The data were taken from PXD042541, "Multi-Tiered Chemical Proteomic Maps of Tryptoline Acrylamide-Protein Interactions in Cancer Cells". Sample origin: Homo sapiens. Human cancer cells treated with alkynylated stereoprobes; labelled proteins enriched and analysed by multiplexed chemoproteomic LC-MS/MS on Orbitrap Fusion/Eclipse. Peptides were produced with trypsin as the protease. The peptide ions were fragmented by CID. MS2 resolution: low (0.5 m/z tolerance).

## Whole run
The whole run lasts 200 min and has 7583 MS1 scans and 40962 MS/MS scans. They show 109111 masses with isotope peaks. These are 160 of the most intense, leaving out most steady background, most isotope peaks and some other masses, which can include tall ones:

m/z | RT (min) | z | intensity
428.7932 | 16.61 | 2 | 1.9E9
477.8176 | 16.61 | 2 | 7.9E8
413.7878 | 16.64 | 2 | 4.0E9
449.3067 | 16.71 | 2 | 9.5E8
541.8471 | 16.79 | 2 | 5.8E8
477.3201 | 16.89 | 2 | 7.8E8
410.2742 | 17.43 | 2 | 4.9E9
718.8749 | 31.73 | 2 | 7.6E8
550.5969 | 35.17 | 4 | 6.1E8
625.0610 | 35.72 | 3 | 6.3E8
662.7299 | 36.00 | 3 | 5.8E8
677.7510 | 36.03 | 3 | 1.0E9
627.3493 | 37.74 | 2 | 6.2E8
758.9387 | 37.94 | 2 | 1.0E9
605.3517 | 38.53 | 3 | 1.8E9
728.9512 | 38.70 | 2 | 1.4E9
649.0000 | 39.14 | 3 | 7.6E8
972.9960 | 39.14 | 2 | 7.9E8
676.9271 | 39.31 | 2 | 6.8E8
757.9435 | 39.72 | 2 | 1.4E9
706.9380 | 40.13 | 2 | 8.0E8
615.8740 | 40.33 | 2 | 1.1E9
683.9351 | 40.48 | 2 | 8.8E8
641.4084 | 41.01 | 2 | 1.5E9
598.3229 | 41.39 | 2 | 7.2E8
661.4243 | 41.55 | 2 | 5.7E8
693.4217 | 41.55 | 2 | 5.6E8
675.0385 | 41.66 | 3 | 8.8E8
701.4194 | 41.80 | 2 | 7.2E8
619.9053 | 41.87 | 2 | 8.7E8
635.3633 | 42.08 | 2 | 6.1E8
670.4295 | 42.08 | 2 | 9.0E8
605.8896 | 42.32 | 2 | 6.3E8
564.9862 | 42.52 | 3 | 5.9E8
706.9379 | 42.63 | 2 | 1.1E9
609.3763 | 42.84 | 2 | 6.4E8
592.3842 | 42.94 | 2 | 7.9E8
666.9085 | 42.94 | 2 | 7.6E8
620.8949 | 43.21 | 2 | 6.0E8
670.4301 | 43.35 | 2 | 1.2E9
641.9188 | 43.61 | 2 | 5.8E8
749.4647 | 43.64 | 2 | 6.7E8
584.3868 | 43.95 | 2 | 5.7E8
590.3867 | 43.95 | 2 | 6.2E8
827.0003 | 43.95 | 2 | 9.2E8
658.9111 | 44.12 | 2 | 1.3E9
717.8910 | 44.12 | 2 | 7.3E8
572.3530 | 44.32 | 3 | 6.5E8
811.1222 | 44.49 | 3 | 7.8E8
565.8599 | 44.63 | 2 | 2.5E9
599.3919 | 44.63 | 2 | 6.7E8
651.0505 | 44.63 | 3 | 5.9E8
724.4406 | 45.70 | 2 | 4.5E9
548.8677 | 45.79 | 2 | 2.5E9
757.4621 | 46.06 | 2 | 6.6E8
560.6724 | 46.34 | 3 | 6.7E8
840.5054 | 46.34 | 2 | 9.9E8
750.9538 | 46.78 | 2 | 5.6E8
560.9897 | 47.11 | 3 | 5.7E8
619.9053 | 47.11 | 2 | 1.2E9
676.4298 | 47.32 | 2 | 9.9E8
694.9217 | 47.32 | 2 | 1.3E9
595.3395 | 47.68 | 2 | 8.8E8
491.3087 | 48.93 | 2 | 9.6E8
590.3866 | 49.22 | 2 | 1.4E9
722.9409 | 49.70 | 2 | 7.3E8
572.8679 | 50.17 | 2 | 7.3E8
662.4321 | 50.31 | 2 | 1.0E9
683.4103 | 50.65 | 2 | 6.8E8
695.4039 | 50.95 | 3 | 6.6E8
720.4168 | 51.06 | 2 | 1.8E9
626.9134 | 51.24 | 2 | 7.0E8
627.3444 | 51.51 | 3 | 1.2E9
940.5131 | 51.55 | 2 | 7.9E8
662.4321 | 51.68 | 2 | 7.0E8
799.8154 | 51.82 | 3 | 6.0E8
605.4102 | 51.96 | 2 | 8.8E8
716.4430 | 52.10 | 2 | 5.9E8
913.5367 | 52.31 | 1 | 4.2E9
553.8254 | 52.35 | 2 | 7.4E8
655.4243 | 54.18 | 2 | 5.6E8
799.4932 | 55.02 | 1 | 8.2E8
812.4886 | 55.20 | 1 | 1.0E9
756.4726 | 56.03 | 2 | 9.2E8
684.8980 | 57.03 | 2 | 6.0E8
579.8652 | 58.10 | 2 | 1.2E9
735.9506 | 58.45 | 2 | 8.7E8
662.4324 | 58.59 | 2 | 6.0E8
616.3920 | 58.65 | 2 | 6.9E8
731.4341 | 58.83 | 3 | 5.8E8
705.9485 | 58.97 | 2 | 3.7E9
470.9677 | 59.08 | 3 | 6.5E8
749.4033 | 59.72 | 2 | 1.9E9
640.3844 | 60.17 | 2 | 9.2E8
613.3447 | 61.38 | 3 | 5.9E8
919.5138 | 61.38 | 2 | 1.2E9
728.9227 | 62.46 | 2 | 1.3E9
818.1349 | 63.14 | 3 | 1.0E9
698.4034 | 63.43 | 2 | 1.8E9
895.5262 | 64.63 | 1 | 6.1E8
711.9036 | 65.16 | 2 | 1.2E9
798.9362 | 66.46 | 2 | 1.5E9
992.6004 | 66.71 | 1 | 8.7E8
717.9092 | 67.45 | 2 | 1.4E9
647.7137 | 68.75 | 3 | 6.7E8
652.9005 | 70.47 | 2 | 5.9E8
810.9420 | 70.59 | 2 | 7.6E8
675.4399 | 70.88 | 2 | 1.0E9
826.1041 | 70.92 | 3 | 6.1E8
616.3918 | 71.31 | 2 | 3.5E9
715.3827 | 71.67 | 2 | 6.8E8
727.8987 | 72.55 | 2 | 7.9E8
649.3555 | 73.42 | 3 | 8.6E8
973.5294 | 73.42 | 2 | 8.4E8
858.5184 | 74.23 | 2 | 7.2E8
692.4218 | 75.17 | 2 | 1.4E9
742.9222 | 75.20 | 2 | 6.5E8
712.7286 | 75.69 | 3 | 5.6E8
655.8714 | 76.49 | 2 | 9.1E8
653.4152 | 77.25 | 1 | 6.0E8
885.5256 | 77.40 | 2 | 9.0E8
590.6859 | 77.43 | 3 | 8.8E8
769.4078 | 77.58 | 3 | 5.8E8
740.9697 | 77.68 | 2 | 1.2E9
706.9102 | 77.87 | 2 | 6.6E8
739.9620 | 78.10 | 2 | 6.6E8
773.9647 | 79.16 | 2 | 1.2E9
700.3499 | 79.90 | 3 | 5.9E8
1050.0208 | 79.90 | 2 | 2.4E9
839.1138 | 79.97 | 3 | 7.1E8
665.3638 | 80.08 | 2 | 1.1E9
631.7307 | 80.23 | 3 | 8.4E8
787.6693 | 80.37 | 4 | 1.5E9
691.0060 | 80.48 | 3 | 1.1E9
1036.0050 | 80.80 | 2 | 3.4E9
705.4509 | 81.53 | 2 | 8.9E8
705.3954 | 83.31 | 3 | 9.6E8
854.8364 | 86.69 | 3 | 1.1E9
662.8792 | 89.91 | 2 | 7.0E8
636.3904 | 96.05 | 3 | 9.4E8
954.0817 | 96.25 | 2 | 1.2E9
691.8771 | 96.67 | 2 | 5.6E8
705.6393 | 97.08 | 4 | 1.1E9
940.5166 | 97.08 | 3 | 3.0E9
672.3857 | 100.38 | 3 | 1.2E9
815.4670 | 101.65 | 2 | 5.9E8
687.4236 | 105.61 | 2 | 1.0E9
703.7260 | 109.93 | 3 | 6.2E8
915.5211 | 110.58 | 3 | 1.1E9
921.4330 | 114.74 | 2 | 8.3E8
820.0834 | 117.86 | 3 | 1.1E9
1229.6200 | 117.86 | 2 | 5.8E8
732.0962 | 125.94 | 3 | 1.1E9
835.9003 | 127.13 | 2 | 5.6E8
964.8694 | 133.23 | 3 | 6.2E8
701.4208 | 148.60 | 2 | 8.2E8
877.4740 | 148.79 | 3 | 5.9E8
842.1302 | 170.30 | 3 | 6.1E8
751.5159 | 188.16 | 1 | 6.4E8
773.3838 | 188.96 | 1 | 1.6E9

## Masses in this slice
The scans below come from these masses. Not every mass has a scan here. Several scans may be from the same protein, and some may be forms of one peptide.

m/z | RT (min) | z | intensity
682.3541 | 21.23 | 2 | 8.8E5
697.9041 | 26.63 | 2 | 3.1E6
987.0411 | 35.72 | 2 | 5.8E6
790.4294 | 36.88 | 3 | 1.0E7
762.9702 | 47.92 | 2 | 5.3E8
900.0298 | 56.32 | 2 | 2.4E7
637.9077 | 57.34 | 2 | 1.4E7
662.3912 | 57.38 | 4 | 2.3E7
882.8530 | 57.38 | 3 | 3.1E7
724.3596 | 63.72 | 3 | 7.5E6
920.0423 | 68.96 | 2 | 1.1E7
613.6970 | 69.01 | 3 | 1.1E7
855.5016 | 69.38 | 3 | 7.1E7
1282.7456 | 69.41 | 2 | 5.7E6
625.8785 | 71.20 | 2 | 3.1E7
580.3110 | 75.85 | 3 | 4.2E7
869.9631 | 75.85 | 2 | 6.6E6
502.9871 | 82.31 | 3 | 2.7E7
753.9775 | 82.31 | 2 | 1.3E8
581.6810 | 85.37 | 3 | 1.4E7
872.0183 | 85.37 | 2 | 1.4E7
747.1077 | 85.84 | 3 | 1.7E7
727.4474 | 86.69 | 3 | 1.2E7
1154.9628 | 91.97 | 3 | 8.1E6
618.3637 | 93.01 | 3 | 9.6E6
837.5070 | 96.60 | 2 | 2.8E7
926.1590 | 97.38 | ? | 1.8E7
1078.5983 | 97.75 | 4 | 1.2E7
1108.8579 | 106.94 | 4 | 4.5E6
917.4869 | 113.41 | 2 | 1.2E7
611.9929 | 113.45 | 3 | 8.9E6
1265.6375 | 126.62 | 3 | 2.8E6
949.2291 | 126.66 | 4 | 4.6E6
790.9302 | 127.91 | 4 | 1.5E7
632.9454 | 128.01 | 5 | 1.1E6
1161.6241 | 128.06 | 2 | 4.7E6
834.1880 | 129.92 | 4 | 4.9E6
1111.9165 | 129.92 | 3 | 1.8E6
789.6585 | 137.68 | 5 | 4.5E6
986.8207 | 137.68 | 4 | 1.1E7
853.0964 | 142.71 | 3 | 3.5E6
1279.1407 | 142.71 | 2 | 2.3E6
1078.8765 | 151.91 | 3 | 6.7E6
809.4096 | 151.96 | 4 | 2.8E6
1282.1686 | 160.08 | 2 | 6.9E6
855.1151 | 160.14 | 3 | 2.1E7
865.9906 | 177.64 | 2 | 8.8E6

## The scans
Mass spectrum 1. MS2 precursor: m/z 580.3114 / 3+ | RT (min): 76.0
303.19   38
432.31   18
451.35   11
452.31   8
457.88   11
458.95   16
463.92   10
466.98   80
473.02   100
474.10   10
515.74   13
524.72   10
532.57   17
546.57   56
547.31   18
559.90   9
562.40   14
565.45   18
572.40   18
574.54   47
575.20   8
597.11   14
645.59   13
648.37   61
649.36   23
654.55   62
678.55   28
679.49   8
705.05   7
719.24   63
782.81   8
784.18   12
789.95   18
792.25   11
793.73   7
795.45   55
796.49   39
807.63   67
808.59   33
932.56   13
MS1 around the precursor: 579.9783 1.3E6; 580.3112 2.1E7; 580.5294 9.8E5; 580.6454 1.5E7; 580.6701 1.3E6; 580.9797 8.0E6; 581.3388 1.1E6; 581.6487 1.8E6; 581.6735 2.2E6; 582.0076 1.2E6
Rank 1: (tmtpro)-FLLEHFTDEQR
P(correct): 0.99
Fragment assignments: 473.02 [b5²⁺], 466.98 [y7²⁺], 807.63 [b4], 719.24 [b9²⁺], 654.55 [b8²⁺], 648.37 [y5], 546.57 [b6²⁺], 795.45 [y6], 574.54 [precursor-H2O³⁺], 303.19 [y2], 808.59 [b4 iso1], 678.55 [b3], 649.36 [y5 iso1], 565.45 [b2], 547.31 [y4], 432.31 [y3], 597.11 [b7²⁺], 932.56 [y7], 645.59 [b8-H2O²⁺], 457.88 [y7-H2O²⁺], 463.92 [b5-H2O²⁺], 679.49 [b3 iso1]

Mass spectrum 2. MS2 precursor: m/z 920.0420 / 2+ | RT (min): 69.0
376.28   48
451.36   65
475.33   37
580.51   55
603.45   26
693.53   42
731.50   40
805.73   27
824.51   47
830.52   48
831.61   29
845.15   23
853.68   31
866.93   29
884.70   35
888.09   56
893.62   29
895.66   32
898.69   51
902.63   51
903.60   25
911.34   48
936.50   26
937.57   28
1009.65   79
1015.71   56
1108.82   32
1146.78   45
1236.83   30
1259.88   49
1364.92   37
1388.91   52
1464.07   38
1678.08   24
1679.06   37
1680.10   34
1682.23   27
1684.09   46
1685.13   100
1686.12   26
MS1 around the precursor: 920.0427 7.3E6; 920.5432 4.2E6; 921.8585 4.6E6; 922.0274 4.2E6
Rank 1: (tmtpro)-AVQQVNAMIEK(tmtpro)
P(correct): 0.99
Fragment assignments: 1009.65 [y6], 451.36 [y1], 1015.71 [b7], 580.51 [y2], 1388.91 [b10], 1259.88 [b9], 911.34 [precursor-H2O²⁺], 376.28 [b1], 830.52 [b5], 824.51 [y4], 1146.78 [b8], 693.53 [y3], 731.50 [b4], 1464.07 [y10], 475.33 [b2], 1364.92 [y9], 1108.82 [y7], 895.66 [y5], 1236.83 [y8], 831.61 [b5 iso1], 603.45 [b3]

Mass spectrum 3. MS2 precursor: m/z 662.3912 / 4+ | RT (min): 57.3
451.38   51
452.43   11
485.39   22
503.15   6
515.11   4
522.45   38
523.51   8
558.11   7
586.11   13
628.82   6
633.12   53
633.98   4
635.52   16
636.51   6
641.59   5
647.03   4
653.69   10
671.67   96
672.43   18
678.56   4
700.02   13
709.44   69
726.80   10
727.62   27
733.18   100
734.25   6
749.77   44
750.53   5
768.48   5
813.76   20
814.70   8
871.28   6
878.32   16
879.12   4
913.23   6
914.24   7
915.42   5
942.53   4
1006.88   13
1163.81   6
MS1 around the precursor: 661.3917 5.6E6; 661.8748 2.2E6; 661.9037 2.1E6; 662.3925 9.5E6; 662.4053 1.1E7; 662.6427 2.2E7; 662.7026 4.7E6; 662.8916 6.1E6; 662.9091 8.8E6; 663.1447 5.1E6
Rank 1: (tmtpro)-K(tmtpro)YQEQLVQEQELAK(tmtpro)
P(correct): 0.99
Fragment assignments: 709.44 [a1], 451.38 [y1], 749.77 [b7²⁺], 522.45 [y2], 813.76 [b8²⁺], 878.32 [b9²⁺], 635.52 [y3], 700.02 [b6²⁺], 1006.88 [b11²⁺], 452.43 [y1 iso1], 523.51 [y2 iso1], 636.51 [y3 iso1], 515.11 [b3²⁺]

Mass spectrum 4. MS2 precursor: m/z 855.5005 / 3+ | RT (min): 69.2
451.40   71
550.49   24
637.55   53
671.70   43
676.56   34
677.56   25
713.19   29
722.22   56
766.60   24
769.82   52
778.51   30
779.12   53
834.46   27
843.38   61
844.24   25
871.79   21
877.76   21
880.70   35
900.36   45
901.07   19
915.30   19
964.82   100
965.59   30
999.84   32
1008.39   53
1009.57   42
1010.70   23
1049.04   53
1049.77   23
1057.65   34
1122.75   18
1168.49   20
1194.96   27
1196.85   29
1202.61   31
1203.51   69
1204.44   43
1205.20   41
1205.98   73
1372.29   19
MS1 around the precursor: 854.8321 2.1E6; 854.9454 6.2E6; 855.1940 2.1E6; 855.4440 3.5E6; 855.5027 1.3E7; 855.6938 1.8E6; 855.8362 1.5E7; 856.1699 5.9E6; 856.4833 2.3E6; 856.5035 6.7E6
Rank 1: (tmtpro)-LK(tmtpro)ENTFTIENESVK(tmtpro)
P(correct): 0.99
Fragment assignments: 964.82 [b11²⁺], 451.40 [y1], 843.38 [b9²⁺], 722.22 [b7²⁺], 637.55 [y3], 1008.39 [b12²⁺], 900.36 [b10²⁺], 671.70 [b6²⁺], 880.70 [y5], 1057.65 [b13²⁺], 778.51 [b8²⁺], 713.19 [b7-H2O²⁺], 1194.96 [b5], 834.46 [b9-H2O²⁺ or b9-NH3²⁺], 766.60 [y4], 550.49 [y2], 1122.75 [y7]

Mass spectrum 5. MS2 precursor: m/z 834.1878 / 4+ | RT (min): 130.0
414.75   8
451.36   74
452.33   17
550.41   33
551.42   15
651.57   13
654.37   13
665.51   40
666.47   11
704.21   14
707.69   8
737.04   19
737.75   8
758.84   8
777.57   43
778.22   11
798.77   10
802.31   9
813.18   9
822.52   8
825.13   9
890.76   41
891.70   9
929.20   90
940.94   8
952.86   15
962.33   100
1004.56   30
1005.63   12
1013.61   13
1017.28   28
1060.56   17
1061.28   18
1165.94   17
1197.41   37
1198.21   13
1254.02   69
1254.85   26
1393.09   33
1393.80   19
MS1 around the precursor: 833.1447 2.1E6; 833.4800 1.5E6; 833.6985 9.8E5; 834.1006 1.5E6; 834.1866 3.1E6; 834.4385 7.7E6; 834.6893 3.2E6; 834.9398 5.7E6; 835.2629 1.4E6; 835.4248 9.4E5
Rank 1: NHVLETFYPISPIIDLHEC(cam)NIYDVK(tmtpro)
P(correct): 0.90
Fragment assignments: 929.20 [b23³⁺], 451.36 [y1], 1254.02 [b21²⁺], 777.57 [y17³⁺], 890.76 [b22³⁺], 665.51 [y3], 1197.41 [b20²⁺], 550.41 [y2], 1393.09 [b23²⁺], 1004.56 [b8], 1017.28 [y14²⁺], 1165.94 [y17²⁺], 452.33 [y1 iso1], 651.57 [b11²⁺], 1005.63 [b8 iso1], 666.47 [y3 iso1], 798.77 [b20³⁺], 813.18 [b14²⁺], 707.69 [y15³⁺], 414.75 [y4²⁺]

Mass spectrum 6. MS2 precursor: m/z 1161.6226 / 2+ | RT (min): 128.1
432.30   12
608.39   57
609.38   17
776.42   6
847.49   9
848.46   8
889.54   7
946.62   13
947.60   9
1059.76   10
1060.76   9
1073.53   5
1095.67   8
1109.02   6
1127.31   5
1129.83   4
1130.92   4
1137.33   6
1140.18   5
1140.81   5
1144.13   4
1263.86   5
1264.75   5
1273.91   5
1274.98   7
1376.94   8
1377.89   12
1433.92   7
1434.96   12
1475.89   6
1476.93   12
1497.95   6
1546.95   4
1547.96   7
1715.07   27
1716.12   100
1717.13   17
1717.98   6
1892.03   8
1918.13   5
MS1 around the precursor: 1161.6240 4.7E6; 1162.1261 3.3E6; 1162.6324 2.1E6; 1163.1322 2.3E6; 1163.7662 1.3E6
Rank 1: (tmtpro)-TSDPALC(cam)TLIVSAAADSAVR
P(correct): 0.90
Fragment assignments: 608.39 [b3], 1715.07 [y17], 609.38 [b3 iso1], 946.62 [y10], 432.30 [y4], 1059.76 [y11], 847.49 [y9], 947.60 [y10 iso1], 1060.76 [y11 iso1], 1376.94 [b10], 1433.92 [y14], 889.54 [b6], 776.42 [b5], 1475.89 [b11], 1263.86 [b9], 1264.75 [b9 iso1], 1273.91 [y13], 1546.95 [y15]

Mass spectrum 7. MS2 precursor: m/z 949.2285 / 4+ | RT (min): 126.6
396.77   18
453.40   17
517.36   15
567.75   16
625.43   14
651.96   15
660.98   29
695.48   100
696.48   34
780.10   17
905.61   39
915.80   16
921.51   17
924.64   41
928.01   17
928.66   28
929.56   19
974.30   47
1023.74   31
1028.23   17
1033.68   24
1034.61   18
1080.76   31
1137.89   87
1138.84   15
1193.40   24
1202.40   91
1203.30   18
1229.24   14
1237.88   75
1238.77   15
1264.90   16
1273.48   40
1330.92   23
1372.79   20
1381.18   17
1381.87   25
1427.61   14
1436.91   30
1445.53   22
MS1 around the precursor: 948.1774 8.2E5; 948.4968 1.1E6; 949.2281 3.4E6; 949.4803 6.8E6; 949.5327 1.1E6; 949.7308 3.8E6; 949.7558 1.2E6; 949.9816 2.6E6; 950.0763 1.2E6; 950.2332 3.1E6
Rank 1: (tmtpro)-YLNPLQTDAAENNVC(cam)DINSVHGLFATGTIEGR
P(correct): 0.90
Fragment assignments: 695.48 [b3], 1202.40 [y22²⁺], 1137.89 [y21²⁺], 1237.88 [y23²⁺], 974.30 [y18²⁺], 924.64 [b14²⁺], 1273.48 [y24²⁺], 905.61 [b5], 696.48 [b3 iso1], 1080.76 [y20²⁺], 1023.74 [y19²⁺], 660.98 [b9²⁺], 1033.68 [b6], 1330.92 [y25²⁺], 1445.53 [y27²⁺], 396.77 [b4²⁺], 1034.61 [b6 iso1], 780.10 [y15²⁺], 921.51 [y26³⁺], 1381.18 [y26²⁺], 517.36 [b6²⁺], 625.43 [b8²⁺]

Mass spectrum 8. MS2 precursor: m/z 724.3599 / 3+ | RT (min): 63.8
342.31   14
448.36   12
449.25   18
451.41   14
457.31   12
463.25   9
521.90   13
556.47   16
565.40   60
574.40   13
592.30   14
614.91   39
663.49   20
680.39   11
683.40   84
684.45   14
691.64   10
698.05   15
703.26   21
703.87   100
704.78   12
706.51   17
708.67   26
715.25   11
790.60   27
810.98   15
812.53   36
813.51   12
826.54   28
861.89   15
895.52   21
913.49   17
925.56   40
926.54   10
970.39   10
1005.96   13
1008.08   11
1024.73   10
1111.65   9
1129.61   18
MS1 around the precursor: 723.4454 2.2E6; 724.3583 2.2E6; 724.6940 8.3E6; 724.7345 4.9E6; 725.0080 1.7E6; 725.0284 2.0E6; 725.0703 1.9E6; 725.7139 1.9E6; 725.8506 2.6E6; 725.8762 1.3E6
Rank 1: (tmtpro)-SGDVYSFSVLEPHGC(cam)GR
P(correct): 0.99
Fragment assignments: 683.40 [y6], 565.40 [b8-H2O²⁺], 925.56 [y8], 614.91 [b9-H2O²⁺], 812.53 [y7], 826.54 [b5], 895.52 [b6-H2O], 663.49 [b4], 449.25 [y4], 1129.61 [b8-H2O], 913.49 [b6], 556.47 [y10²⁺], 861.89 [y15²⁺ or b13²⁺], 684.45 [y6 iso1], 342.31 [y6²⁺ or y9³⁺], 574.40 [b8²⁺], 813.51 [y7 iso1], 680.39 [b10²⁺], 926.54 [y8 iso1], 1024.73 [y9], 1111.65 [y10], 463.25 [y8²⁺]

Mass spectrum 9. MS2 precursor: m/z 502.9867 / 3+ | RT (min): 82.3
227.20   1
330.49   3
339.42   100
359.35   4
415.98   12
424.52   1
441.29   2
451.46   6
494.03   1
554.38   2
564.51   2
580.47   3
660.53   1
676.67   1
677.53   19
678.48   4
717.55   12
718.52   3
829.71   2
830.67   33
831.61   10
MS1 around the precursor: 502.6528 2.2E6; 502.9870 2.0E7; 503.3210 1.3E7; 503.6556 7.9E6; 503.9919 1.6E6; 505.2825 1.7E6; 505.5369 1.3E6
Rank 1: (tmtpro)-LIEGLPEK(tmtpro)
P(correct): 0.99
Fragment assignments: 339.42 [y3²⁺], 830.67 [b5], 677.53 [y3], 717.55 [b4], 415.98 [b5²⁺], 831.61 [b5 iso1], 451.46 [y1], 359.35 [b4²⁺], 678.48 [y3 iso1], 718.52 [b4 iso1], 580.47 [y2]

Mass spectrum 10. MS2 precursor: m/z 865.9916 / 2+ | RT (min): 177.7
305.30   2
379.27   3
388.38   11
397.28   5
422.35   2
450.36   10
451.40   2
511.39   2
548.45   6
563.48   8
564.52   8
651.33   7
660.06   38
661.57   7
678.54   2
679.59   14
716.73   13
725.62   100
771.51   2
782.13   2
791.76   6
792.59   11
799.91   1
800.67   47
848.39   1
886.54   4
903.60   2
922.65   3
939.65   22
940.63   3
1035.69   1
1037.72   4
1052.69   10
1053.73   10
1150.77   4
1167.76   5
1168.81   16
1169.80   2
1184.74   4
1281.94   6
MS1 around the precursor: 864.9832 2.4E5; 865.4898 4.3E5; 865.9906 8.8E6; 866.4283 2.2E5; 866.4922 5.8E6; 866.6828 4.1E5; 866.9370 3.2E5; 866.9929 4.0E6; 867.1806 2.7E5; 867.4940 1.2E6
Rank 1: (tmtpro)-SREDM(ox)IDIK(tmtpro)
P(correct): 0.98
Fragment assignments: 939.65 [y5], 679.59 [y3], 792.59 [b4 or y4], 1052.69 [b6], 564.52 [y2], 661.57 [y3-H2O], 548.45 [b2], 1167.76 [b7], 1037.72 [y6-NH3], 1150.77 [b7-NH3], 940.63 [y5 iso1], 1035.69 [b6-NH3]

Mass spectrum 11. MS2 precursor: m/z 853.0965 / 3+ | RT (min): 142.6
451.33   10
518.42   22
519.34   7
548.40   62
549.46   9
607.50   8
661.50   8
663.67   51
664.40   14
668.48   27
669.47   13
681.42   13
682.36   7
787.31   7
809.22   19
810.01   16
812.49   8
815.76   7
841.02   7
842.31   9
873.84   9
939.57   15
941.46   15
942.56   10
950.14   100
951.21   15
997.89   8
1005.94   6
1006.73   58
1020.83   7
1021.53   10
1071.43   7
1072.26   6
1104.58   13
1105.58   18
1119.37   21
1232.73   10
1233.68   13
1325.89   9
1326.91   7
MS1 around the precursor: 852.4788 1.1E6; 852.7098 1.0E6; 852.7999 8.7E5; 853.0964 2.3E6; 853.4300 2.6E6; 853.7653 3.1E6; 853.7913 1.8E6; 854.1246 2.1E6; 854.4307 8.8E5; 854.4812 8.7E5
Rank 1: (tmtpro)-SLYPADFNIQYEMYTIER
P(correct): 0.90
Fragment assignments: 663.67 [b9²⁺], 668.48 [b3], 518.42 [y4], 809.22 [b11²⁺], 941.46 [y7], 664.40 [y5-NH3 or y10-H2O²⁺], 681.42 [y5], 669.47 [b3 iso1], 1104.58 [y8], 1232.73 [y9], 942.56 [y7 iso1], 873.84 [b12²⁺], 1325.89 [b9], 812.49 [y6], 1020.83 [b14²⁺], 1071.43 [b15²⁺], 682.36 [y5 iso1], 1326.91 [b9 iso1], 519.34 [y4 iso1]

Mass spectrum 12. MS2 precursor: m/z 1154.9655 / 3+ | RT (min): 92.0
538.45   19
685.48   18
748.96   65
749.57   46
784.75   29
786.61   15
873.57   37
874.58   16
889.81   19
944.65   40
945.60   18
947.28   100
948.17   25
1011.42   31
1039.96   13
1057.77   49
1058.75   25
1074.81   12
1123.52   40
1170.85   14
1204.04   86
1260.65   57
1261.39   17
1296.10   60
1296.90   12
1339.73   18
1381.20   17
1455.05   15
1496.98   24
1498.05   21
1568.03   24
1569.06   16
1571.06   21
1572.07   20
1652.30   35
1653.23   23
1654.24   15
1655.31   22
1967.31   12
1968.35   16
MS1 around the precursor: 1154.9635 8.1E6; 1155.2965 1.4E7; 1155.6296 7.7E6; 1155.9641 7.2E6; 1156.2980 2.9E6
Rank 1: (tmtpro)-SQENK(tmtpro)GEDAPLDQGSGAILASTFSK(tmtpro)
P(correct): 0.99
Fragment assignments: 947.28 [b12²⁺], 1204.04 [b18²⁺], 748.96 [b8²⁺], 1296.10 [b20²⁺], 1260.65 [b19²⁺], 1057.77 [y7], 944.65 [y6], 873.57 [y5], 1011.42 [b13²⁺], 784.75 [b9²⁺], 1058.75 [y7 iso1], 1568.03 [b9], 1496.98 [b8], 1571.06 [y13], 1498.05 [b8 iso1], 1572.07 [y13 iso1], 889.81 [b11²⁺], 538.45 [y2], 945.60 [y6 iso1], 685.48 [y3], 1381.20 [b22-H2O²⁺ or b22-NH3²⁺], 874.58 [y5 iso1], 1968.35 [y17 iso1], 1569.06 [b9 iso1], 786.61 [y4], 1170.85 [y8], 1039.96 [b14²⁺], 1967.31 [y17]

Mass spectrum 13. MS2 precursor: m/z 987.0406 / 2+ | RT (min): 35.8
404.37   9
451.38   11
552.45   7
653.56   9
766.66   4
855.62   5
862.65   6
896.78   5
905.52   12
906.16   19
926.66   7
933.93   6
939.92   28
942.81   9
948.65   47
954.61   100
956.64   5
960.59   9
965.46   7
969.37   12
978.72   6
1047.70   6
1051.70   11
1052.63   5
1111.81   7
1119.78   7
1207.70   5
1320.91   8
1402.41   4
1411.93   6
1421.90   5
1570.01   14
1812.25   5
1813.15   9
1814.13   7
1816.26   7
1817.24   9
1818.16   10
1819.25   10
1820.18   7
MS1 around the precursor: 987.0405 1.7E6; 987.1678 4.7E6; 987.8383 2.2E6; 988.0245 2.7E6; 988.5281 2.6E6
Rank 1: (tmtpro)-VSAGNENAC(cam)LTTK(tmtpro)
P(correct): 0.99
Fragment assignments: 948.65 [a7], 1570.01 [y12], 451.38 [y1], 653.56 [y3], 404.37 [b1], 1320.91 [b10], 926.66 [y5], 552.45 [y2], 1111.81 [y7], 1411.93 [y10], 862.65 [b6], 1047.70 [b8], 1207.70 [b9], 1421.90 [b11], 766.66 [y4]

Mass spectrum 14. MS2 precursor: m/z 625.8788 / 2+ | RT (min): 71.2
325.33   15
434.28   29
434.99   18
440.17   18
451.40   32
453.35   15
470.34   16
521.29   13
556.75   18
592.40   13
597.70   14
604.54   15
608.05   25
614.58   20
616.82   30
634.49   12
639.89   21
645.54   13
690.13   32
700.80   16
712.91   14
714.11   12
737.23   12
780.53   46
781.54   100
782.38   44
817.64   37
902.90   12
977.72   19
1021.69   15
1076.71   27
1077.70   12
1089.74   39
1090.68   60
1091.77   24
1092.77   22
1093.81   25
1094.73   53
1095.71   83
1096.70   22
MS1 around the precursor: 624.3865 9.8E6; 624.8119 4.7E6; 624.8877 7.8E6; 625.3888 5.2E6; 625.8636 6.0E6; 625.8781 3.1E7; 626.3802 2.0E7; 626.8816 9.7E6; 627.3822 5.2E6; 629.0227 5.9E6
Rank 1: (tmtpro)-ESIFPVVR
P(correct): 0.99
Fragment assignments: 781.54 [b4], 782.38 [b4 iso1], 817.64 [y7], 616.82 [precursor-H2O²⁺], 434.28 [b1], 1076.71 [b7], 977.72 [b6], 470.34 [y4], 453.35 [y4-NH3], 521.29 [b2], 634.49 [b3], 1077.70 [b7 iso1]

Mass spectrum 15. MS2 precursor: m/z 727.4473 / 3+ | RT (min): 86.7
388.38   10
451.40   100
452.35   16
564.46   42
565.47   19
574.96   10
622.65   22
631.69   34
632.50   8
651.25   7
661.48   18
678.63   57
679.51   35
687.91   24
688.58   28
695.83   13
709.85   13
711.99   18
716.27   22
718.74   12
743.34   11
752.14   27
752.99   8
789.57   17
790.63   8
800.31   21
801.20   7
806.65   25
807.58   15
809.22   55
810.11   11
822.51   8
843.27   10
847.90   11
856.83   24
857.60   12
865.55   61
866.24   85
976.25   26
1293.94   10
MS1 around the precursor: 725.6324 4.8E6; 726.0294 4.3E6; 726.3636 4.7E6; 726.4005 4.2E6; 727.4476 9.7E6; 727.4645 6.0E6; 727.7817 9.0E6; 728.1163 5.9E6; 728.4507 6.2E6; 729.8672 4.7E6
Rank 1: IK(tmtpro)DLSTVEALQNLK(tmtpro)
P(correct): 0.90
Fragment assignments: 451.40 [y1], 865.55 [b13²⁺], 678.63 [y3], 809.22 [b12²⁺], 564.46 [y2], 631.69 [b9²⁺], 752.14 [b11²⁺], 806.65 [y4], 687.91 [b10²⁺], 622.65 [b9-H2O²⁺], 565.47 [y2 iso1], 661.48 [b3], 789.57 [y4-NH3], 452.35 [y1 iso1], 807.58 [y4 iso1], 790.63 [y4-NH3 iso1], 651.25 [y9-H2O²⁺]

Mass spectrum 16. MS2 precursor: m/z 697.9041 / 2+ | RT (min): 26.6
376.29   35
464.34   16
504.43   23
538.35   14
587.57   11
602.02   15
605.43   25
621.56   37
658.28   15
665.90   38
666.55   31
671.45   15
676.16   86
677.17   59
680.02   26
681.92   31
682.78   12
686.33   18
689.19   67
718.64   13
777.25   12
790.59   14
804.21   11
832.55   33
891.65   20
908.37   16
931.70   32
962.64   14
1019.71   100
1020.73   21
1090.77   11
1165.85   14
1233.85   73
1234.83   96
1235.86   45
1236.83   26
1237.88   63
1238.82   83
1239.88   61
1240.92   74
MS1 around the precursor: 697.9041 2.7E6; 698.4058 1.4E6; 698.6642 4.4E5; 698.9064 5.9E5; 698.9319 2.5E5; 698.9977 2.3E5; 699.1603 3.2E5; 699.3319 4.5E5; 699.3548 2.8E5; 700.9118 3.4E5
Rank 1: (tmtpro)-AGATLNVSTTR
P(correct): 0.99
Fragment assignments: 1019.71 [y10], 689.19 [precursor-H2O²⁺], 376.29 [b1], 832.55 [b6], 931.70 [b7], 605.43 [b4], 504.43 [b3], 1020.73 [y10 iso1], 891.65 [y8], 464.34 [y4], 962.64 [y9], 790.59 [y7], 718.64 [b5], 587.57 [b4-H2O]

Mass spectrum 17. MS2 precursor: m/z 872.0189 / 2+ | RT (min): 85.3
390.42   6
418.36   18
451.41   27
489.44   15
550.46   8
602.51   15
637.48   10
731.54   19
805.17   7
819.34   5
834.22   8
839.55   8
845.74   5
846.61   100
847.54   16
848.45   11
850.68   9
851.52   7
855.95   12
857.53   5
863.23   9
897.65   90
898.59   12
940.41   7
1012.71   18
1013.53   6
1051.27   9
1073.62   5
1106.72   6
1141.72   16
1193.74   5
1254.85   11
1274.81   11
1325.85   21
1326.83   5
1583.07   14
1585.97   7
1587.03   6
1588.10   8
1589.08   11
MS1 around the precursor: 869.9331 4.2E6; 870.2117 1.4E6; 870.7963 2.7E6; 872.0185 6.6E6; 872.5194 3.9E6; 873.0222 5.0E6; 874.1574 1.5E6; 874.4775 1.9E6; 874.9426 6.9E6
Rank 1: (tmtpro)-IAIEDPYSVK(tmtpro)
P(correct): 0.99
Fragment assignments: 846.61 [b5], 897.65 [y5], 451.41 [y1], 1325.85 [y9], 731.54 [b4], 1012.71 [y6], 418.36 [b1], 1141.72 [y7], 847.54 [b5 iso1], 489.44 [b2], 602.51 [b3], 898.59 [y5 iso1], 1274.81 [b9-H2O], 1254.85 [y8], 637.48 [y3], 863.23 [precursor-H2O²⁺], 550.46 [y2], 1013.53 [y6 iso1], 1106.72 [b7], 390.42 [a1], 1326.83 [y9 iso1], 1193.74 [b8]

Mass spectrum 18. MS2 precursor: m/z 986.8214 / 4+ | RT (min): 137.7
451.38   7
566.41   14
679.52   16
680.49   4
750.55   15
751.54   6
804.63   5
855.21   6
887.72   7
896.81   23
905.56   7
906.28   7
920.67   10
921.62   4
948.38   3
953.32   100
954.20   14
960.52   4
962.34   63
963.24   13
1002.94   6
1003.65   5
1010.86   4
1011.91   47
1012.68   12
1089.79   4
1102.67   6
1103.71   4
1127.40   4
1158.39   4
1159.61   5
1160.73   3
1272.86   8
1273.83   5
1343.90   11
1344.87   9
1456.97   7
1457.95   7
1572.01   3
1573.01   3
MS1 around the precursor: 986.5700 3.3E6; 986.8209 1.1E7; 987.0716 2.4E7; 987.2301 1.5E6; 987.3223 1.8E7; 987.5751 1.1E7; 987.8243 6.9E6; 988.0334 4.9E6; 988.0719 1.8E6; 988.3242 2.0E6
Rank 1: (tmtpro)-EK(tmtpro)QEEELLTTLPPPTPSQINAVGIAIDK(tmtpro)
P(correct): 0.90
Fragment assignments: 953.32 [b11-H2O²⁺], 962.34 [b11²⁺], 1011.91 [y17²⁺], 896.81 [b10-H2O²⁺], 679.52 [y3], 750.55 [y4], 566.41 [y2], 920.67 [y6], 451.38 [y1], 855.21 [b9²⁺], 751.54 [y4 iso1], 804.63 [b8²⁺], 1010.86 [b12²⁺], 1158.39 [b15²⁺], 921.62 [y6 iso1], 680.49 [y3 iso1]

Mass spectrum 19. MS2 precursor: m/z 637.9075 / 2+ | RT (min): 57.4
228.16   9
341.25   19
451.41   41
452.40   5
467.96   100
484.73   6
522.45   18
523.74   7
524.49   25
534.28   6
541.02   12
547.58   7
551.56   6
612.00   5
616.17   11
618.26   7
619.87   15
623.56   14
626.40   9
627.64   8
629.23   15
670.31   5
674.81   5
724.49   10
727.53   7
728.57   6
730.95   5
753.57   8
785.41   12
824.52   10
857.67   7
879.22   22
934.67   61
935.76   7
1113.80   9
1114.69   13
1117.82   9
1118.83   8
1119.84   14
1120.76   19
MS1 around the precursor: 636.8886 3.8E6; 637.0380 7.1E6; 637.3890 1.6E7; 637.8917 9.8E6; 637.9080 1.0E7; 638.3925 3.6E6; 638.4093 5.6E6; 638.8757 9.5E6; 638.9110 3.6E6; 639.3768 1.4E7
Rank 1: NILPITTAK(tmtpro)
P(correct): 0.99
Fragment assignments: 467.96 [y6²⁺], 934.67 [y6], 451.41 [y1], 524.49 [y7²⁺], 341.25 [b3], 522.45 [y2], 629.23 [precursor-H2O²⁺], 623.56 [y3], 724.49 [y4], 824.52 [b8], 228.16 [b2], 753.57 [b7], 935.76 [y6 iso1], 551.56 [b5], 534.28 [b5-NH3], 452.40 [y1 iso1]

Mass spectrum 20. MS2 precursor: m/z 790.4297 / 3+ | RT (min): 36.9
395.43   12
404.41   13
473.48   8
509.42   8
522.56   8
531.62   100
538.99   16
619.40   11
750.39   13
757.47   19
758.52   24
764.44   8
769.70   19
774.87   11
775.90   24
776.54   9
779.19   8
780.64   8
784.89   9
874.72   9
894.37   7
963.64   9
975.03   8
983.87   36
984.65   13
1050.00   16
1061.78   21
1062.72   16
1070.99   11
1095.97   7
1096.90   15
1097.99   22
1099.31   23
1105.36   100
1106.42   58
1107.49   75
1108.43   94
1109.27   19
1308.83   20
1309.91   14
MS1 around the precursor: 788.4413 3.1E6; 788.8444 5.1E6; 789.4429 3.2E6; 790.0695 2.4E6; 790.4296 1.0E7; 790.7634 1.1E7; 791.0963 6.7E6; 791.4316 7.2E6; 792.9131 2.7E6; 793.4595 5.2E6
Rank 1: (tmtpro)-VSQSTSSLVDTSVSATSRPR
P(correct): 0.90
Fragment assignments: 531.62 [y10²⁺], 983.87 [y19²⁺], 1097.99 [b19²⁺], 1061.78 [y10], 1308.83 [b10], 757.47 [y7-NH3], 1050.00 [b18²⁺], 1062.72 [y10 iso1], 1309.91 [b10 iso1], 404.41 [b1], 619.40 [b3], 784.89 [precursor-H2O³⁺], 963.64 [b7-H2O], 522.56 [y10-H2O²⁺], 473.48 [b2-H2O], 894.37 [b6]

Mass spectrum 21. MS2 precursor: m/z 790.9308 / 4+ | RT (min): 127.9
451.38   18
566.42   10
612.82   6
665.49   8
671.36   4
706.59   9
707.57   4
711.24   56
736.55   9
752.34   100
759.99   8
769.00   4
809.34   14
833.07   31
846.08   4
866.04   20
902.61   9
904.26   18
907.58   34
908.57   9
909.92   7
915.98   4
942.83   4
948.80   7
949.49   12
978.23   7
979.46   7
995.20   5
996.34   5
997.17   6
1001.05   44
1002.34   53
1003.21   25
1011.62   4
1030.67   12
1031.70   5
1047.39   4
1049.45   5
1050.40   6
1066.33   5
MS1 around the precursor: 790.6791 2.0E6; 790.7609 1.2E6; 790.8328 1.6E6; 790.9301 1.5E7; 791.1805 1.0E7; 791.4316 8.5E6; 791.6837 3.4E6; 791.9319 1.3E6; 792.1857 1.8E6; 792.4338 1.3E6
Rank 1: (tmtpro)-EVMQDYRDELK(tmtpro)DFFAVDK(tmtpro)
P(correct): 0.99
Fragment assignments: 752.34 [y13³⁺], 711.24 [b12³⁺], 907.58 [b5], 833.07 [b15³⁺], 866.04 [b16³⁺], 451.38 [y1], 809.34 [b14³⁺], 1030.67 [y6], 566.42 [y2], 908.57 [b5 iso1], 736.55 [y4], 665.49 [y3], 1031.70 [y6 iso1], 1066.33 [b12²⁺], 671.36 [b8²⁺], 846.08 [y9²⁺]

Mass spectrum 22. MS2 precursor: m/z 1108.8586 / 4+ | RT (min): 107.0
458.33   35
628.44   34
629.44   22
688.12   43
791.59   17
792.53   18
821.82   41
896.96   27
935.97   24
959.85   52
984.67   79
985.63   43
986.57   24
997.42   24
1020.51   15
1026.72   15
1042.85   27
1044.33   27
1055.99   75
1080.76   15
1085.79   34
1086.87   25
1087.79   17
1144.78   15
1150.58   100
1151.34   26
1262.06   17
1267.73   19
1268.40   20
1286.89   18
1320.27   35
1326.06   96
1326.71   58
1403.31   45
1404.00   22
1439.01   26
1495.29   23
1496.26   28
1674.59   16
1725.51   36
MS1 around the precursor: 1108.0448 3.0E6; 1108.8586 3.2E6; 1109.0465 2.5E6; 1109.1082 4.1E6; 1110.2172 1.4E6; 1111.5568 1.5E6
Rank 1: (tmtpro)-K(tmtpro)EPVLAQPAVSNSGTAASSTSLVALSAEATPATTGVPDAR with an M+1 precursor
P(correct): 0.45
Alternative assignments: (tmtpro)-K(tmtpro)EPVLAQPAVSN(deam)SGTAASSTSLVALSAEATPATTGVPDAR (prob. 0.10)
Fragment assignments under the best match: 984.67 [y10], 688.12 [b7²⁺], 985.63 [y10 iso1], 821.82 [b10²⁺], 458.33 [y4], 1085.79 [y11], 1086.87 [y11 iso1], 1495.29 [b25²⁺], 1267.73 [y13-H2O]

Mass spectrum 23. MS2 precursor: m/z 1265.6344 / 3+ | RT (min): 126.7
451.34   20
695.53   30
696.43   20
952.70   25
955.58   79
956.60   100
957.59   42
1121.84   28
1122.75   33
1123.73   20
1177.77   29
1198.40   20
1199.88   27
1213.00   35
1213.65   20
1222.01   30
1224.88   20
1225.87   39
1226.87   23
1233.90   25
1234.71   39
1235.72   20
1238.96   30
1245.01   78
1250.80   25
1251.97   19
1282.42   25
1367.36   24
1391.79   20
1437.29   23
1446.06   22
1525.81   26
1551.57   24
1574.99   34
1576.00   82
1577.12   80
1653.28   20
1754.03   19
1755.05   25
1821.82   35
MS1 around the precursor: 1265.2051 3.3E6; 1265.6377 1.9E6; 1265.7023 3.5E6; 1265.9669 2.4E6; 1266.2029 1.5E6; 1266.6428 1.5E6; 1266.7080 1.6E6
Rank 1: (tmtpro)-YLNPLQTDAAEN(deam)NVC(cam)DINSVHGLFATGTIEGR
P(correct): 0.10
Alternative assignments: (tmtpro)-YLNPLQTDAAENN(deam)VC(cam)DINSVHGLFATGTIEGR (prob. 0.10); (tmtpro)-YLNPLQTDAAENNVC(cam)DIN(deam)SVHGLFATGTIEGR (prob. 0.10); (tmtpro)-YLN(deam)PLQTDAAENNVC(cam)DINSVHGLFATGTIEGR (prob. 0.05)
Fragment assignments under the best match: 695.53 [b3], 1121.84 [y11], 1446.06 [y27²⁺], 1391.79 [b10]

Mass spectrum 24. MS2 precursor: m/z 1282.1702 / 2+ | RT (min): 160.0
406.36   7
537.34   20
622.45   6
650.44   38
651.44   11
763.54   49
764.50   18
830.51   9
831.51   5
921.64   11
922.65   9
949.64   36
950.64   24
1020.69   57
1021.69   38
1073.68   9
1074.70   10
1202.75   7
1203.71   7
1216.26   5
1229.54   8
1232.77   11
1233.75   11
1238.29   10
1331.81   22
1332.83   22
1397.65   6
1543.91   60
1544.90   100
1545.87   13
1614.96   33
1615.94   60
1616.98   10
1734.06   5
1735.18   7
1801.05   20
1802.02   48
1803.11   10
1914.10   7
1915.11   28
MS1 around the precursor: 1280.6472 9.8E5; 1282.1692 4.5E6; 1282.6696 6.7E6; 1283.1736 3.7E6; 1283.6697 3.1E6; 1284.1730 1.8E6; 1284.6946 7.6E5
Rank 1: (tmtpro)-TMILWAPDEESGVWLEQVR
P(correct): 0.99
Fragment assignments: 1543.91 [y13], 1020.69 [b6], 763.54 [b4], 650.44 [b3], 1021.69 [b6 iso1], 949.64 [b5], 1614.96 [y14], 950.64 [b5 iso1], 1332.83 [y11 iso1], 1331.81 [y11], 1801.05 [y15], 537.34 [b2 or y9²⁺], 764.50 [b4 iso1], 651.44 [b3 iso1], 1232.77 [b8], 921.64 [a5], 830.51 [y6], 1073.68 [y9], 1914.10 [y16], 1202.75 [y10], 406.36 [b1], 622.45 [a3], 1734.06 [b13], 831.51 [y6 iso1]

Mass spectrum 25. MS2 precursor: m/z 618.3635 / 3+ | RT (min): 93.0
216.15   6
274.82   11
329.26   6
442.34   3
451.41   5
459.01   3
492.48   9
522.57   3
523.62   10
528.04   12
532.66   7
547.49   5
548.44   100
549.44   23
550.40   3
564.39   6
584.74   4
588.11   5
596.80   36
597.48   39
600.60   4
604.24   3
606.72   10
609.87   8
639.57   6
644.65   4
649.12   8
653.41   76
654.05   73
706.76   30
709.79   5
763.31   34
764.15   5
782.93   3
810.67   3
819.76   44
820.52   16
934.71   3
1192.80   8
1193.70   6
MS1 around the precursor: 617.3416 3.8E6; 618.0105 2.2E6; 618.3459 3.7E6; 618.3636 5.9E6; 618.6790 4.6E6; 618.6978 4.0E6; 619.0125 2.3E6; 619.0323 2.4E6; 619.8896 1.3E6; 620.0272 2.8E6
Rank 1: (tmtpro)-LWQTTEEIPK(tmtpro)
P(correct): 0.99
Fragment assignments: 548.44 [y2], 653.41 [b8²⁺], 596.80 [b7²⁺], 549.44 [y2 iso1], 274.82 [y2²⁺], 523.62 [b6-H2O²⁺], 1192.80 [b7], 1193.70 [b7 iso1], 451.41 [y1], 459.01 [b5-H2O²⁺], 934.71 [b5], 604.24 [b2]

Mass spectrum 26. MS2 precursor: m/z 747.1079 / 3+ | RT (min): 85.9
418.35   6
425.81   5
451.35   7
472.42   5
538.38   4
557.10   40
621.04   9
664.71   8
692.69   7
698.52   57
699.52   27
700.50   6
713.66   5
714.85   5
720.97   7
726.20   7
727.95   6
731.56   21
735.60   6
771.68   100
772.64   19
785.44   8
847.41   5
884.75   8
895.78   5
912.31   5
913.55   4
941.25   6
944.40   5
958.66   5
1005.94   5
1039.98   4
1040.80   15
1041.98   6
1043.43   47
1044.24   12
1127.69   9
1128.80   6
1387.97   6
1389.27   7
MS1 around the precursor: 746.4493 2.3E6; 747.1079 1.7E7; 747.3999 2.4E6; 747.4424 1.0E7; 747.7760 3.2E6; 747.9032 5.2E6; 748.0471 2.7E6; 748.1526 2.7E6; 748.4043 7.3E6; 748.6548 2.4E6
Rank 1: (tmtpro)-IK(tmtpro)FDQSVDPEIIAR
P(correct): 0.99
Fragment assignments: 771.68 [b8²⁺], 698.52 [y6], 557.10 [b4²⁺], 699.52 [y6 iso1], 621.04 [b5²⁺], 1127.69 [y10], 664.71 [b6²⁺], 884.75 [b10²⁺], 418.35 [b1], 1128.80 [y10 iso1], 941.25 [b11²⁺], 472.42 [y4], 425.81 [b2²⁺]

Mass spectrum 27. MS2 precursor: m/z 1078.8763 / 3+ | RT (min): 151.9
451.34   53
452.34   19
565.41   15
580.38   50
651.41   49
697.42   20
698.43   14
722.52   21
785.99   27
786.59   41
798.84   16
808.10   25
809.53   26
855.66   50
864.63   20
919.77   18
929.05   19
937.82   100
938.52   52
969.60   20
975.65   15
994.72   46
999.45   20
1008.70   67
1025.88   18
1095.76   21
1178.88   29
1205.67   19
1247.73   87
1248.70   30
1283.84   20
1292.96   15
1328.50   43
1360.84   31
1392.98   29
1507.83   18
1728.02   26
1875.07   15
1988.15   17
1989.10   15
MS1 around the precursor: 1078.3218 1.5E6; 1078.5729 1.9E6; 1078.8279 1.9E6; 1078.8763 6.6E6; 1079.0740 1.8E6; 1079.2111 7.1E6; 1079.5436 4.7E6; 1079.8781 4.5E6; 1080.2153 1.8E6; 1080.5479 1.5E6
Rank 1: (tmtpro)-FLATSIASSDDDSLFIYDC(cam)SAAEK(tmtpro)
P(correct): 0.99
Fragment assignments: 937.82 [b6 or b15²⁺], 1247.73 [y8], 1008.70 [b7], 451.34 [y1], 580.38 [y2], 855.66 [b14-H2O²⁺], 651.41 [y3], 994.72 [b16²⁺], 1328.50 [b22²⁺], 1360.84 [y9], 1248.70 [y8 iso1], 1392.98 [b23²⁺], 1728.02 [b14], 809.53 [y5], 808.10 [b13²⁺], 722.52 [y4], 1095.76 [b8], 969.60 [y6], 1283.84 [b21-H2O²⁺], 864.63 [b14²⁺], 929.05 [b15-H2O²⁺], 1507.83 [y10], 919.77 [b6-H2O], 1988.15 [b16], 1989.10 [b16 iso1], 565.41 [b2], 1292.96 [b21²⁺], 1875.07 [b15]

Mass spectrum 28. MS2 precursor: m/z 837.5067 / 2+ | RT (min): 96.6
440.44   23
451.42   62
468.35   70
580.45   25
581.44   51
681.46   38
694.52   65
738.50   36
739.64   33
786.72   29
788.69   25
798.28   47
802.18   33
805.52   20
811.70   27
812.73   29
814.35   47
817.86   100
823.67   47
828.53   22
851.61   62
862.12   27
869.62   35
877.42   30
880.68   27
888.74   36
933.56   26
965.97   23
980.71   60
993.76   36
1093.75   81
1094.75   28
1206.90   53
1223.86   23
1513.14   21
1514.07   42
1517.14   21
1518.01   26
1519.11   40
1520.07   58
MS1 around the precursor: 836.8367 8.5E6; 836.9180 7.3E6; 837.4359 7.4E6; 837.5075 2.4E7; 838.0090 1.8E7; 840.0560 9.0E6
Rank 1: (tmtpro)-YIIEGLTEK(tmtpro)
P(correct): 0.99
Fragment assignments: 1093.75 [y7], 468.35 [b1], 694.52 [b3], 451.42 [y1], 851.61 [y5], 980.71 [y6], 1206.90 [y8], 581.44 [b2], 823.67 [b4], 681.46 [y3], 993.76 [b6], 1094.75 [b7], 880.68 [b5], 580.45 [y2], 1223.86 [b8], 440.44 [a1], 828.53 [precursor-H2O²⁺], 805.52 [b4-H2O]

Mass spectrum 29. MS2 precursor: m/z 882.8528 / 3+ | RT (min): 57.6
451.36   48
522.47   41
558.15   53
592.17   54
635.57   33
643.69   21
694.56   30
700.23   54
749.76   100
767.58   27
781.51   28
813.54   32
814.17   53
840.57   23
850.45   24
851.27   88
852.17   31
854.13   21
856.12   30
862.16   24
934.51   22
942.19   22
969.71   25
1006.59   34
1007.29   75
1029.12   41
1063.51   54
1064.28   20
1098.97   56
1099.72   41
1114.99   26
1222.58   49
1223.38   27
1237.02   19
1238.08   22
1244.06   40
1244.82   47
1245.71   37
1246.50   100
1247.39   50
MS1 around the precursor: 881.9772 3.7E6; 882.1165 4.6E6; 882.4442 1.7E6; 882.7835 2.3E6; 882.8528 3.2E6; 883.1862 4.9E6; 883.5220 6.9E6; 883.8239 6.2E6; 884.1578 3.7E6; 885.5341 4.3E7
Same neutral mass as scan 3, at another charge and at about the same time. Shared peaks include scan 3's b6²⁺, b7²⁺, b8²⁺, b11²⁺, y1, y2 and y3.
Rank 1: (tmtpro)-K(tmtpro)YQEQLVQEQELAK(tmtpro)
P(correct): 0.99
Fragment assignments: 749.76 [b7²⁺], 1098.97 [b13²⁺], 700.23 [b6²⁺], 1063.51 [b12²⁺], 451.36 [y1], 522.47 [y2], 1006.59 [b11²⁺], 635.57 [y3], 813.54 [b8²⁺], 942.19 [b10²⁺], 643.69 [b5²⁺]

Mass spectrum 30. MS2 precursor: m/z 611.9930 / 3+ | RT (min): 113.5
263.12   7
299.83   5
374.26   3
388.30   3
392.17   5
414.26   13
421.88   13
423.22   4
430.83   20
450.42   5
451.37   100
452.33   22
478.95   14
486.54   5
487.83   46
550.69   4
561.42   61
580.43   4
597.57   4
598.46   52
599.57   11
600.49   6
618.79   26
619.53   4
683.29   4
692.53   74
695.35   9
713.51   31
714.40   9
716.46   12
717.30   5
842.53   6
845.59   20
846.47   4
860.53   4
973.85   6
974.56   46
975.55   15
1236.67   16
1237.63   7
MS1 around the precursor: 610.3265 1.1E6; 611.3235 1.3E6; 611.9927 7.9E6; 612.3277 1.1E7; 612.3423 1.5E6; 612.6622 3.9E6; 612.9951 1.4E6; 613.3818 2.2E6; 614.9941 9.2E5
Rank 1: (tmtpro)-FYTEEFDFK(tmtpro)
P(correct): 0.99
Fragment assignments: 451.37 [y1], 692.53 [b8²⁺], 561.42 [b6²⁺], 598.46 [y2], 974.56 [b5], 487.83 [b5²⁺], 713.51 [y3], 618.79 [b7²⁺], 845.59 [b4], 430.83 [y4²⁺], 1236.67 [b7], 975.55 [b5 iso1], 478.95 [b5-H2O²⁺], 414.26 [b4-H2O²⁺], 421.88 [y4-H2O²⁺], 716.46 [b3], 599.57 [y2 iso1], 714.40 [y3 iso1], 1237.63 [b7 iso1], 842.53 [y4-H2O], 299.83 [y2²⁺], 486.54 [y5-H2O²⁺], 717.30 [b3 iso1], 846.47 [b4 iso1], 580.43 [y2-H2O], 423.22 [b4²⁺], 860.53 [y4]

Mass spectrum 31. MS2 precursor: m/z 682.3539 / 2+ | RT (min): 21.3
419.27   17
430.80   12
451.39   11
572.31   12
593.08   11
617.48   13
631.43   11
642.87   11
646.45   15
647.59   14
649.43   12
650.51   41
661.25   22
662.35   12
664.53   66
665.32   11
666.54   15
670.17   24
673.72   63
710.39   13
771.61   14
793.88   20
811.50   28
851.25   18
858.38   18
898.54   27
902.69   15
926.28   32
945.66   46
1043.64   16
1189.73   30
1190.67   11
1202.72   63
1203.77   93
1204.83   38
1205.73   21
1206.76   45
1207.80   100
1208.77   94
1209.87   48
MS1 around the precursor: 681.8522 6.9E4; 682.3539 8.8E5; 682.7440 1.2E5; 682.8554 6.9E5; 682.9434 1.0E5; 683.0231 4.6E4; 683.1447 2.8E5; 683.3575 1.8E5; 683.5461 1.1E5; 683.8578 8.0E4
Rank 1: (tmtpro)-NSSAFSYQR
P(correct): 0.99
Fragment assignments: 664.53 [b4], 673.72 [precursor-H2O²⁺], 945.66 [y8], 1189.73 [b8], 811.50 [b5], 898.54 [b6], 858.38 [y7], 419.27 [b1], 1043.64 [b7-H2O], 646.45 [b4-H2O], 771.61 [y6], 1190.67 [b8 iso1]

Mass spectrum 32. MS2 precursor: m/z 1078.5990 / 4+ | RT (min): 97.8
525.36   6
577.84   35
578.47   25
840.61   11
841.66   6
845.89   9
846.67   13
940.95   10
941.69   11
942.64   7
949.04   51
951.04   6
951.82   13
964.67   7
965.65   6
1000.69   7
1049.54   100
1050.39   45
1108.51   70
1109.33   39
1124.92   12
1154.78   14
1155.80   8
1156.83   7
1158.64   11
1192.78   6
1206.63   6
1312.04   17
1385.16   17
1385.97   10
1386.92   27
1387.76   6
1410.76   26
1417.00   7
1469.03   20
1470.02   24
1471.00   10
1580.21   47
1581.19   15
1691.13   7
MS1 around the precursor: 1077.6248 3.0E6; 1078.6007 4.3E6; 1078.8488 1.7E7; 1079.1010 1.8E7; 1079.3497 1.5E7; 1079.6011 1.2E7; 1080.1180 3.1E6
Rank 1: (tmtpro)-ETPGRPPDPTGAPLPGPTGDPVK(tmtpro)PTSLETPSAPLLSR
P(correct): 0.90
Fragment assignments: 1049.54 [y17²⁺], 1108.51 [b20²⁺], 577.84 [b8²⁺], 1469.03 [y14], 1154.78 [b8], 840.61 [y8], 941.69 [y9], 845.89 [b14²⁺ or b5], 1155.80 [b8 iso1], 1000.69 [y16²⁺], 1691.13 [b14], 951.04 [y15²⁺], 841.66 [y8 iso1]

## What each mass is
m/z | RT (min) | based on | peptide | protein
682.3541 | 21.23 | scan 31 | (tmtpro)-NSSAFSYQR | NCAPD3
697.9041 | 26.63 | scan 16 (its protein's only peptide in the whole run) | (tmtpro)-AGATLNVSTTR | ANKRD10 (rests on one peptide)
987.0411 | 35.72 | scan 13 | (tmtpro)-VSAGNENAC(cam)LTTK(tmtpro) | TUT7
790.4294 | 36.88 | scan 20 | (tmtpro)-VSQSTSSLVDTSVSATSRPR | PNPLA6
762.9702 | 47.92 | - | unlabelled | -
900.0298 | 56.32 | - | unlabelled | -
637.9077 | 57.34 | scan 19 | NILPITTAK(tmtpro) | TUT7 (or a close relative)
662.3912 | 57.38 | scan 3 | (tmtpro)-K(tmtpro)YQEQLVQEQELAK(tmtpro) | NCAPD3
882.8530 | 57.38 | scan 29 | (tmtpro)-K(tmtpro)YQEQLVQEQELAK(tmtpro) | NCAPD3
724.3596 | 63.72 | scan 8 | (tmtpro)-SGDVYSFSVLEPHGC(cam)GR | WDR4
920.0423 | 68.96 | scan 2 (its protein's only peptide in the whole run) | (tmtpro)-AVQQVNAMIEK(tmtpro) | DHPS (rests on one peptide)
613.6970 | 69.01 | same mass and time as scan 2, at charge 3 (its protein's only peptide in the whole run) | (tmtpro)-AVQQVNAMIEK(tmtpro) | DHPS (rests on one peptide)
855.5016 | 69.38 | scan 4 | (tmtpro)-LK(tmtpro)ENTFTIENESVK(tmtpro) | ELP2
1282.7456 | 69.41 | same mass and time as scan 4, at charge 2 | (tmtpro)-LK(tmtpro)ENTFTIENESVK(tmtpro) | ELP2
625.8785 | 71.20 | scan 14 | (tmtpro)-ESIFPVVR | NCAPD3
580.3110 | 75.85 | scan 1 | (tmtpro)-FLLEHFTDEQR | NCAPD3
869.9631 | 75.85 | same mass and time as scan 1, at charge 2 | (tmtpro)-FLLEHFTDEQR | NCAPD3
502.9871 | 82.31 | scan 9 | (tmtpro)-LIEGLPEK(tmtpro) | MRPL37
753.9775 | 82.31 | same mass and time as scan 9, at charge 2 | (tmtpro)-LIEGLPEK(tmtpro) | MRPL37
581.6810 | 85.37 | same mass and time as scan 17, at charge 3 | (tmtpro)-IAIEDPYSVK(tmtpro) | TUT7
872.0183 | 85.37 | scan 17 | (tmtpro)-IAIEDPYSVK(tmtpro) | TUT7
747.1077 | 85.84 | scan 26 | (tmtpro)-IK(tmtpro)FDQSVDPEIIAR | YME1L1
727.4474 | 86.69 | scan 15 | IK(tmtpro)DLSTVEALQNLK(tmtpro) | ANP32E
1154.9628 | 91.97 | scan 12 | (tmtpro)-SQENK(tmtpro)GEDAPLDQGSGAILASTFSK(tmtpro) | WDR4
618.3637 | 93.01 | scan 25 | (tmtpro)-LWQTTEEIPK(tmtpro) | MRPL37
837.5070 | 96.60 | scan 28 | (tmtpro)-YIIEGLTEK(tmtpro) | INTS10
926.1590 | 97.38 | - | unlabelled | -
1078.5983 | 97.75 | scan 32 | (tmtpro)-ETPGRPPDPTGAPLPGPTGDPVK(tmtpro)PTSLETPSAPLLSR | PNPLA6
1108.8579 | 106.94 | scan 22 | (tmtpro)-K(tmtpro)EPVLAQPAVSNSGTAASSTSLVALSAEATPATTGVPDAR with an M+1 precursor (only a guess) | NUP214, if the peptide is right
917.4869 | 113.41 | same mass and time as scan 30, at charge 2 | (tmtpro)-FYTEEFDFK(tmtpro) | TUT7 (or a close relative)
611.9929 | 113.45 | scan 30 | (tmtpro)-FYTEEFDFK(tmtpro) | TUT7 (or a close relative)
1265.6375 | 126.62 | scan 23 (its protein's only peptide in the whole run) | (tmtpro)-YLNPLQTDAAEN(deam)NVC(cam)DINSVHGLFATGTIEGR (only a guess) | NOL10, if the peptide is right (rests on one peptide)
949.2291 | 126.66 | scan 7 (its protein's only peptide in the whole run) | (tmtpro)-YLNPLQTDAAENNVC(cam)DINSVHGLFATGTIEGR | NOL10 (rests on one peptide)
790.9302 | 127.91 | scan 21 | (tmtpro)-EVMQDYRDELK(tmtpro)DFFAVDK(tmtpro) | NCAPD3
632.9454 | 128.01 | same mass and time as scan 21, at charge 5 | (tmtpro)-EVMQDYRDELK(tmtpro)DFFAVDK(tmtpro) | NCAPD3
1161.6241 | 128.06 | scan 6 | (tmtpro)-TSDPALC(cam)TLIVSAAADSAVR | ELP2
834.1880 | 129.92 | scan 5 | NHVLETFYPISPIIDLHEC(cam)NIYDVK(tmtpro) | MRPL37
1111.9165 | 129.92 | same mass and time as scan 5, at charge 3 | NHVLETFYPISPIIDLHEC(cam)NIYDVK(tmtpro) | MRPL37
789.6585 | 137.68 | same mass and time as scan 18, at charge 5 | (tmtpro)-EK(tmtpro)QEEELLTTLPPPTPSQINAVGIAIDK(tmtpro) | TUT7
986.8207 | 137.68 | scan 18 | (tmtpro)-EK(tmtpro)QEEELLTTLPPPTPSQINAVGIAIDK(tmtpro) | TUT7
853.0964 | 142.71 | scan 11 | (tmtpro)-SLYPADFNIQYEMYTIER | INTS10
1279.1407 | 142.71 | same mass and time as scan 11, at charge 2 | (tmtpro)-SLYPADFNIQYEMYTIER | INTS10
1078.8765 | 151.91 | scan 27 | (tmtpro)-FLATSIASSDDDSLFIYDC(cam)SAAEK(tmtpro) | WDR4
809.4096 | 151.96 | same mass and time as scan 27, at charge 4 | (tmtpro)-FLATSIASSDDDSLFIYDC(cam)SAAEK(tmtpro) | WDR4
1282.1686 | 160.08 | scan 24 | (tmtpro)-TMILWAPDEESGVWLEQVR | ELP2
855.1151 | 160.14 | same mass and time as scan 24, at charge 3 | (tmtpro)-TMILWAPDEESGVWLEQVR | ELP2
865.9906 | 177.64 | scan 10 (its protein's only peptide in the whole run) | (tmtpro)-SREDM(ox)IDIK(tmtpro) | RAB6A (rests on one peptide)

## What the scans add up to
- Scans 1, 3, 14, 21, 29 and 31: 5 peptides of Condensin-2 complex subunit D3 (NCAPD3, P42695). These scans cover residues 347-354, 506-514, 1102-1112, 1229-1246 and 1258-1271 of its 1498 residues.
- Scans 4, 6 and 24: 3 peptides of Elongator complex protein 2 (ELP2, Q6IA86). These scans cover residues 121-140, 255-268 and 315-333 of its 826 residues.
- Scans 5, 9 and 25: 3 peptides of Large ribosomal subunit protein mL37 (MRPL37, Q9BZE1). These scans cover residues 128-135, 163-172 and 250-274 of its 423 residues.
- Scans 8, 12 and 27: 3 peptides of tRNA (guanine-N(7)-)-methyltransferase non-catalytic subunit WDR4 (WDR4, P57081). These scans cover residues 22-45, 47-71 and 123-139 of its 412 residues.
- Scans 11 and 28: 2 peptides of Integrator complex subunit 10 (INTS10, Q9NVR2). These scans cover residues 34-51 and 240-248 of its 710 residues.
- Scans 13, 17, 18, 19 and 30: 5 peptides of Terminal uridylyltransferase 7 (TUT7, Q5VYS8). These scans cover residues 274-301, 409-421, 593-602, 1095-1103 and 1244-1252 of its 1495 residues. 2 of the peptides could also come from a close relative.
- Scans 20 and 32: 2 peptides of Patatin-like phospholipase domain-containing protein 6 (PNPLA6, Q8IY17). These scans cover residues 115-134 and 381-417 of its 1375 residues.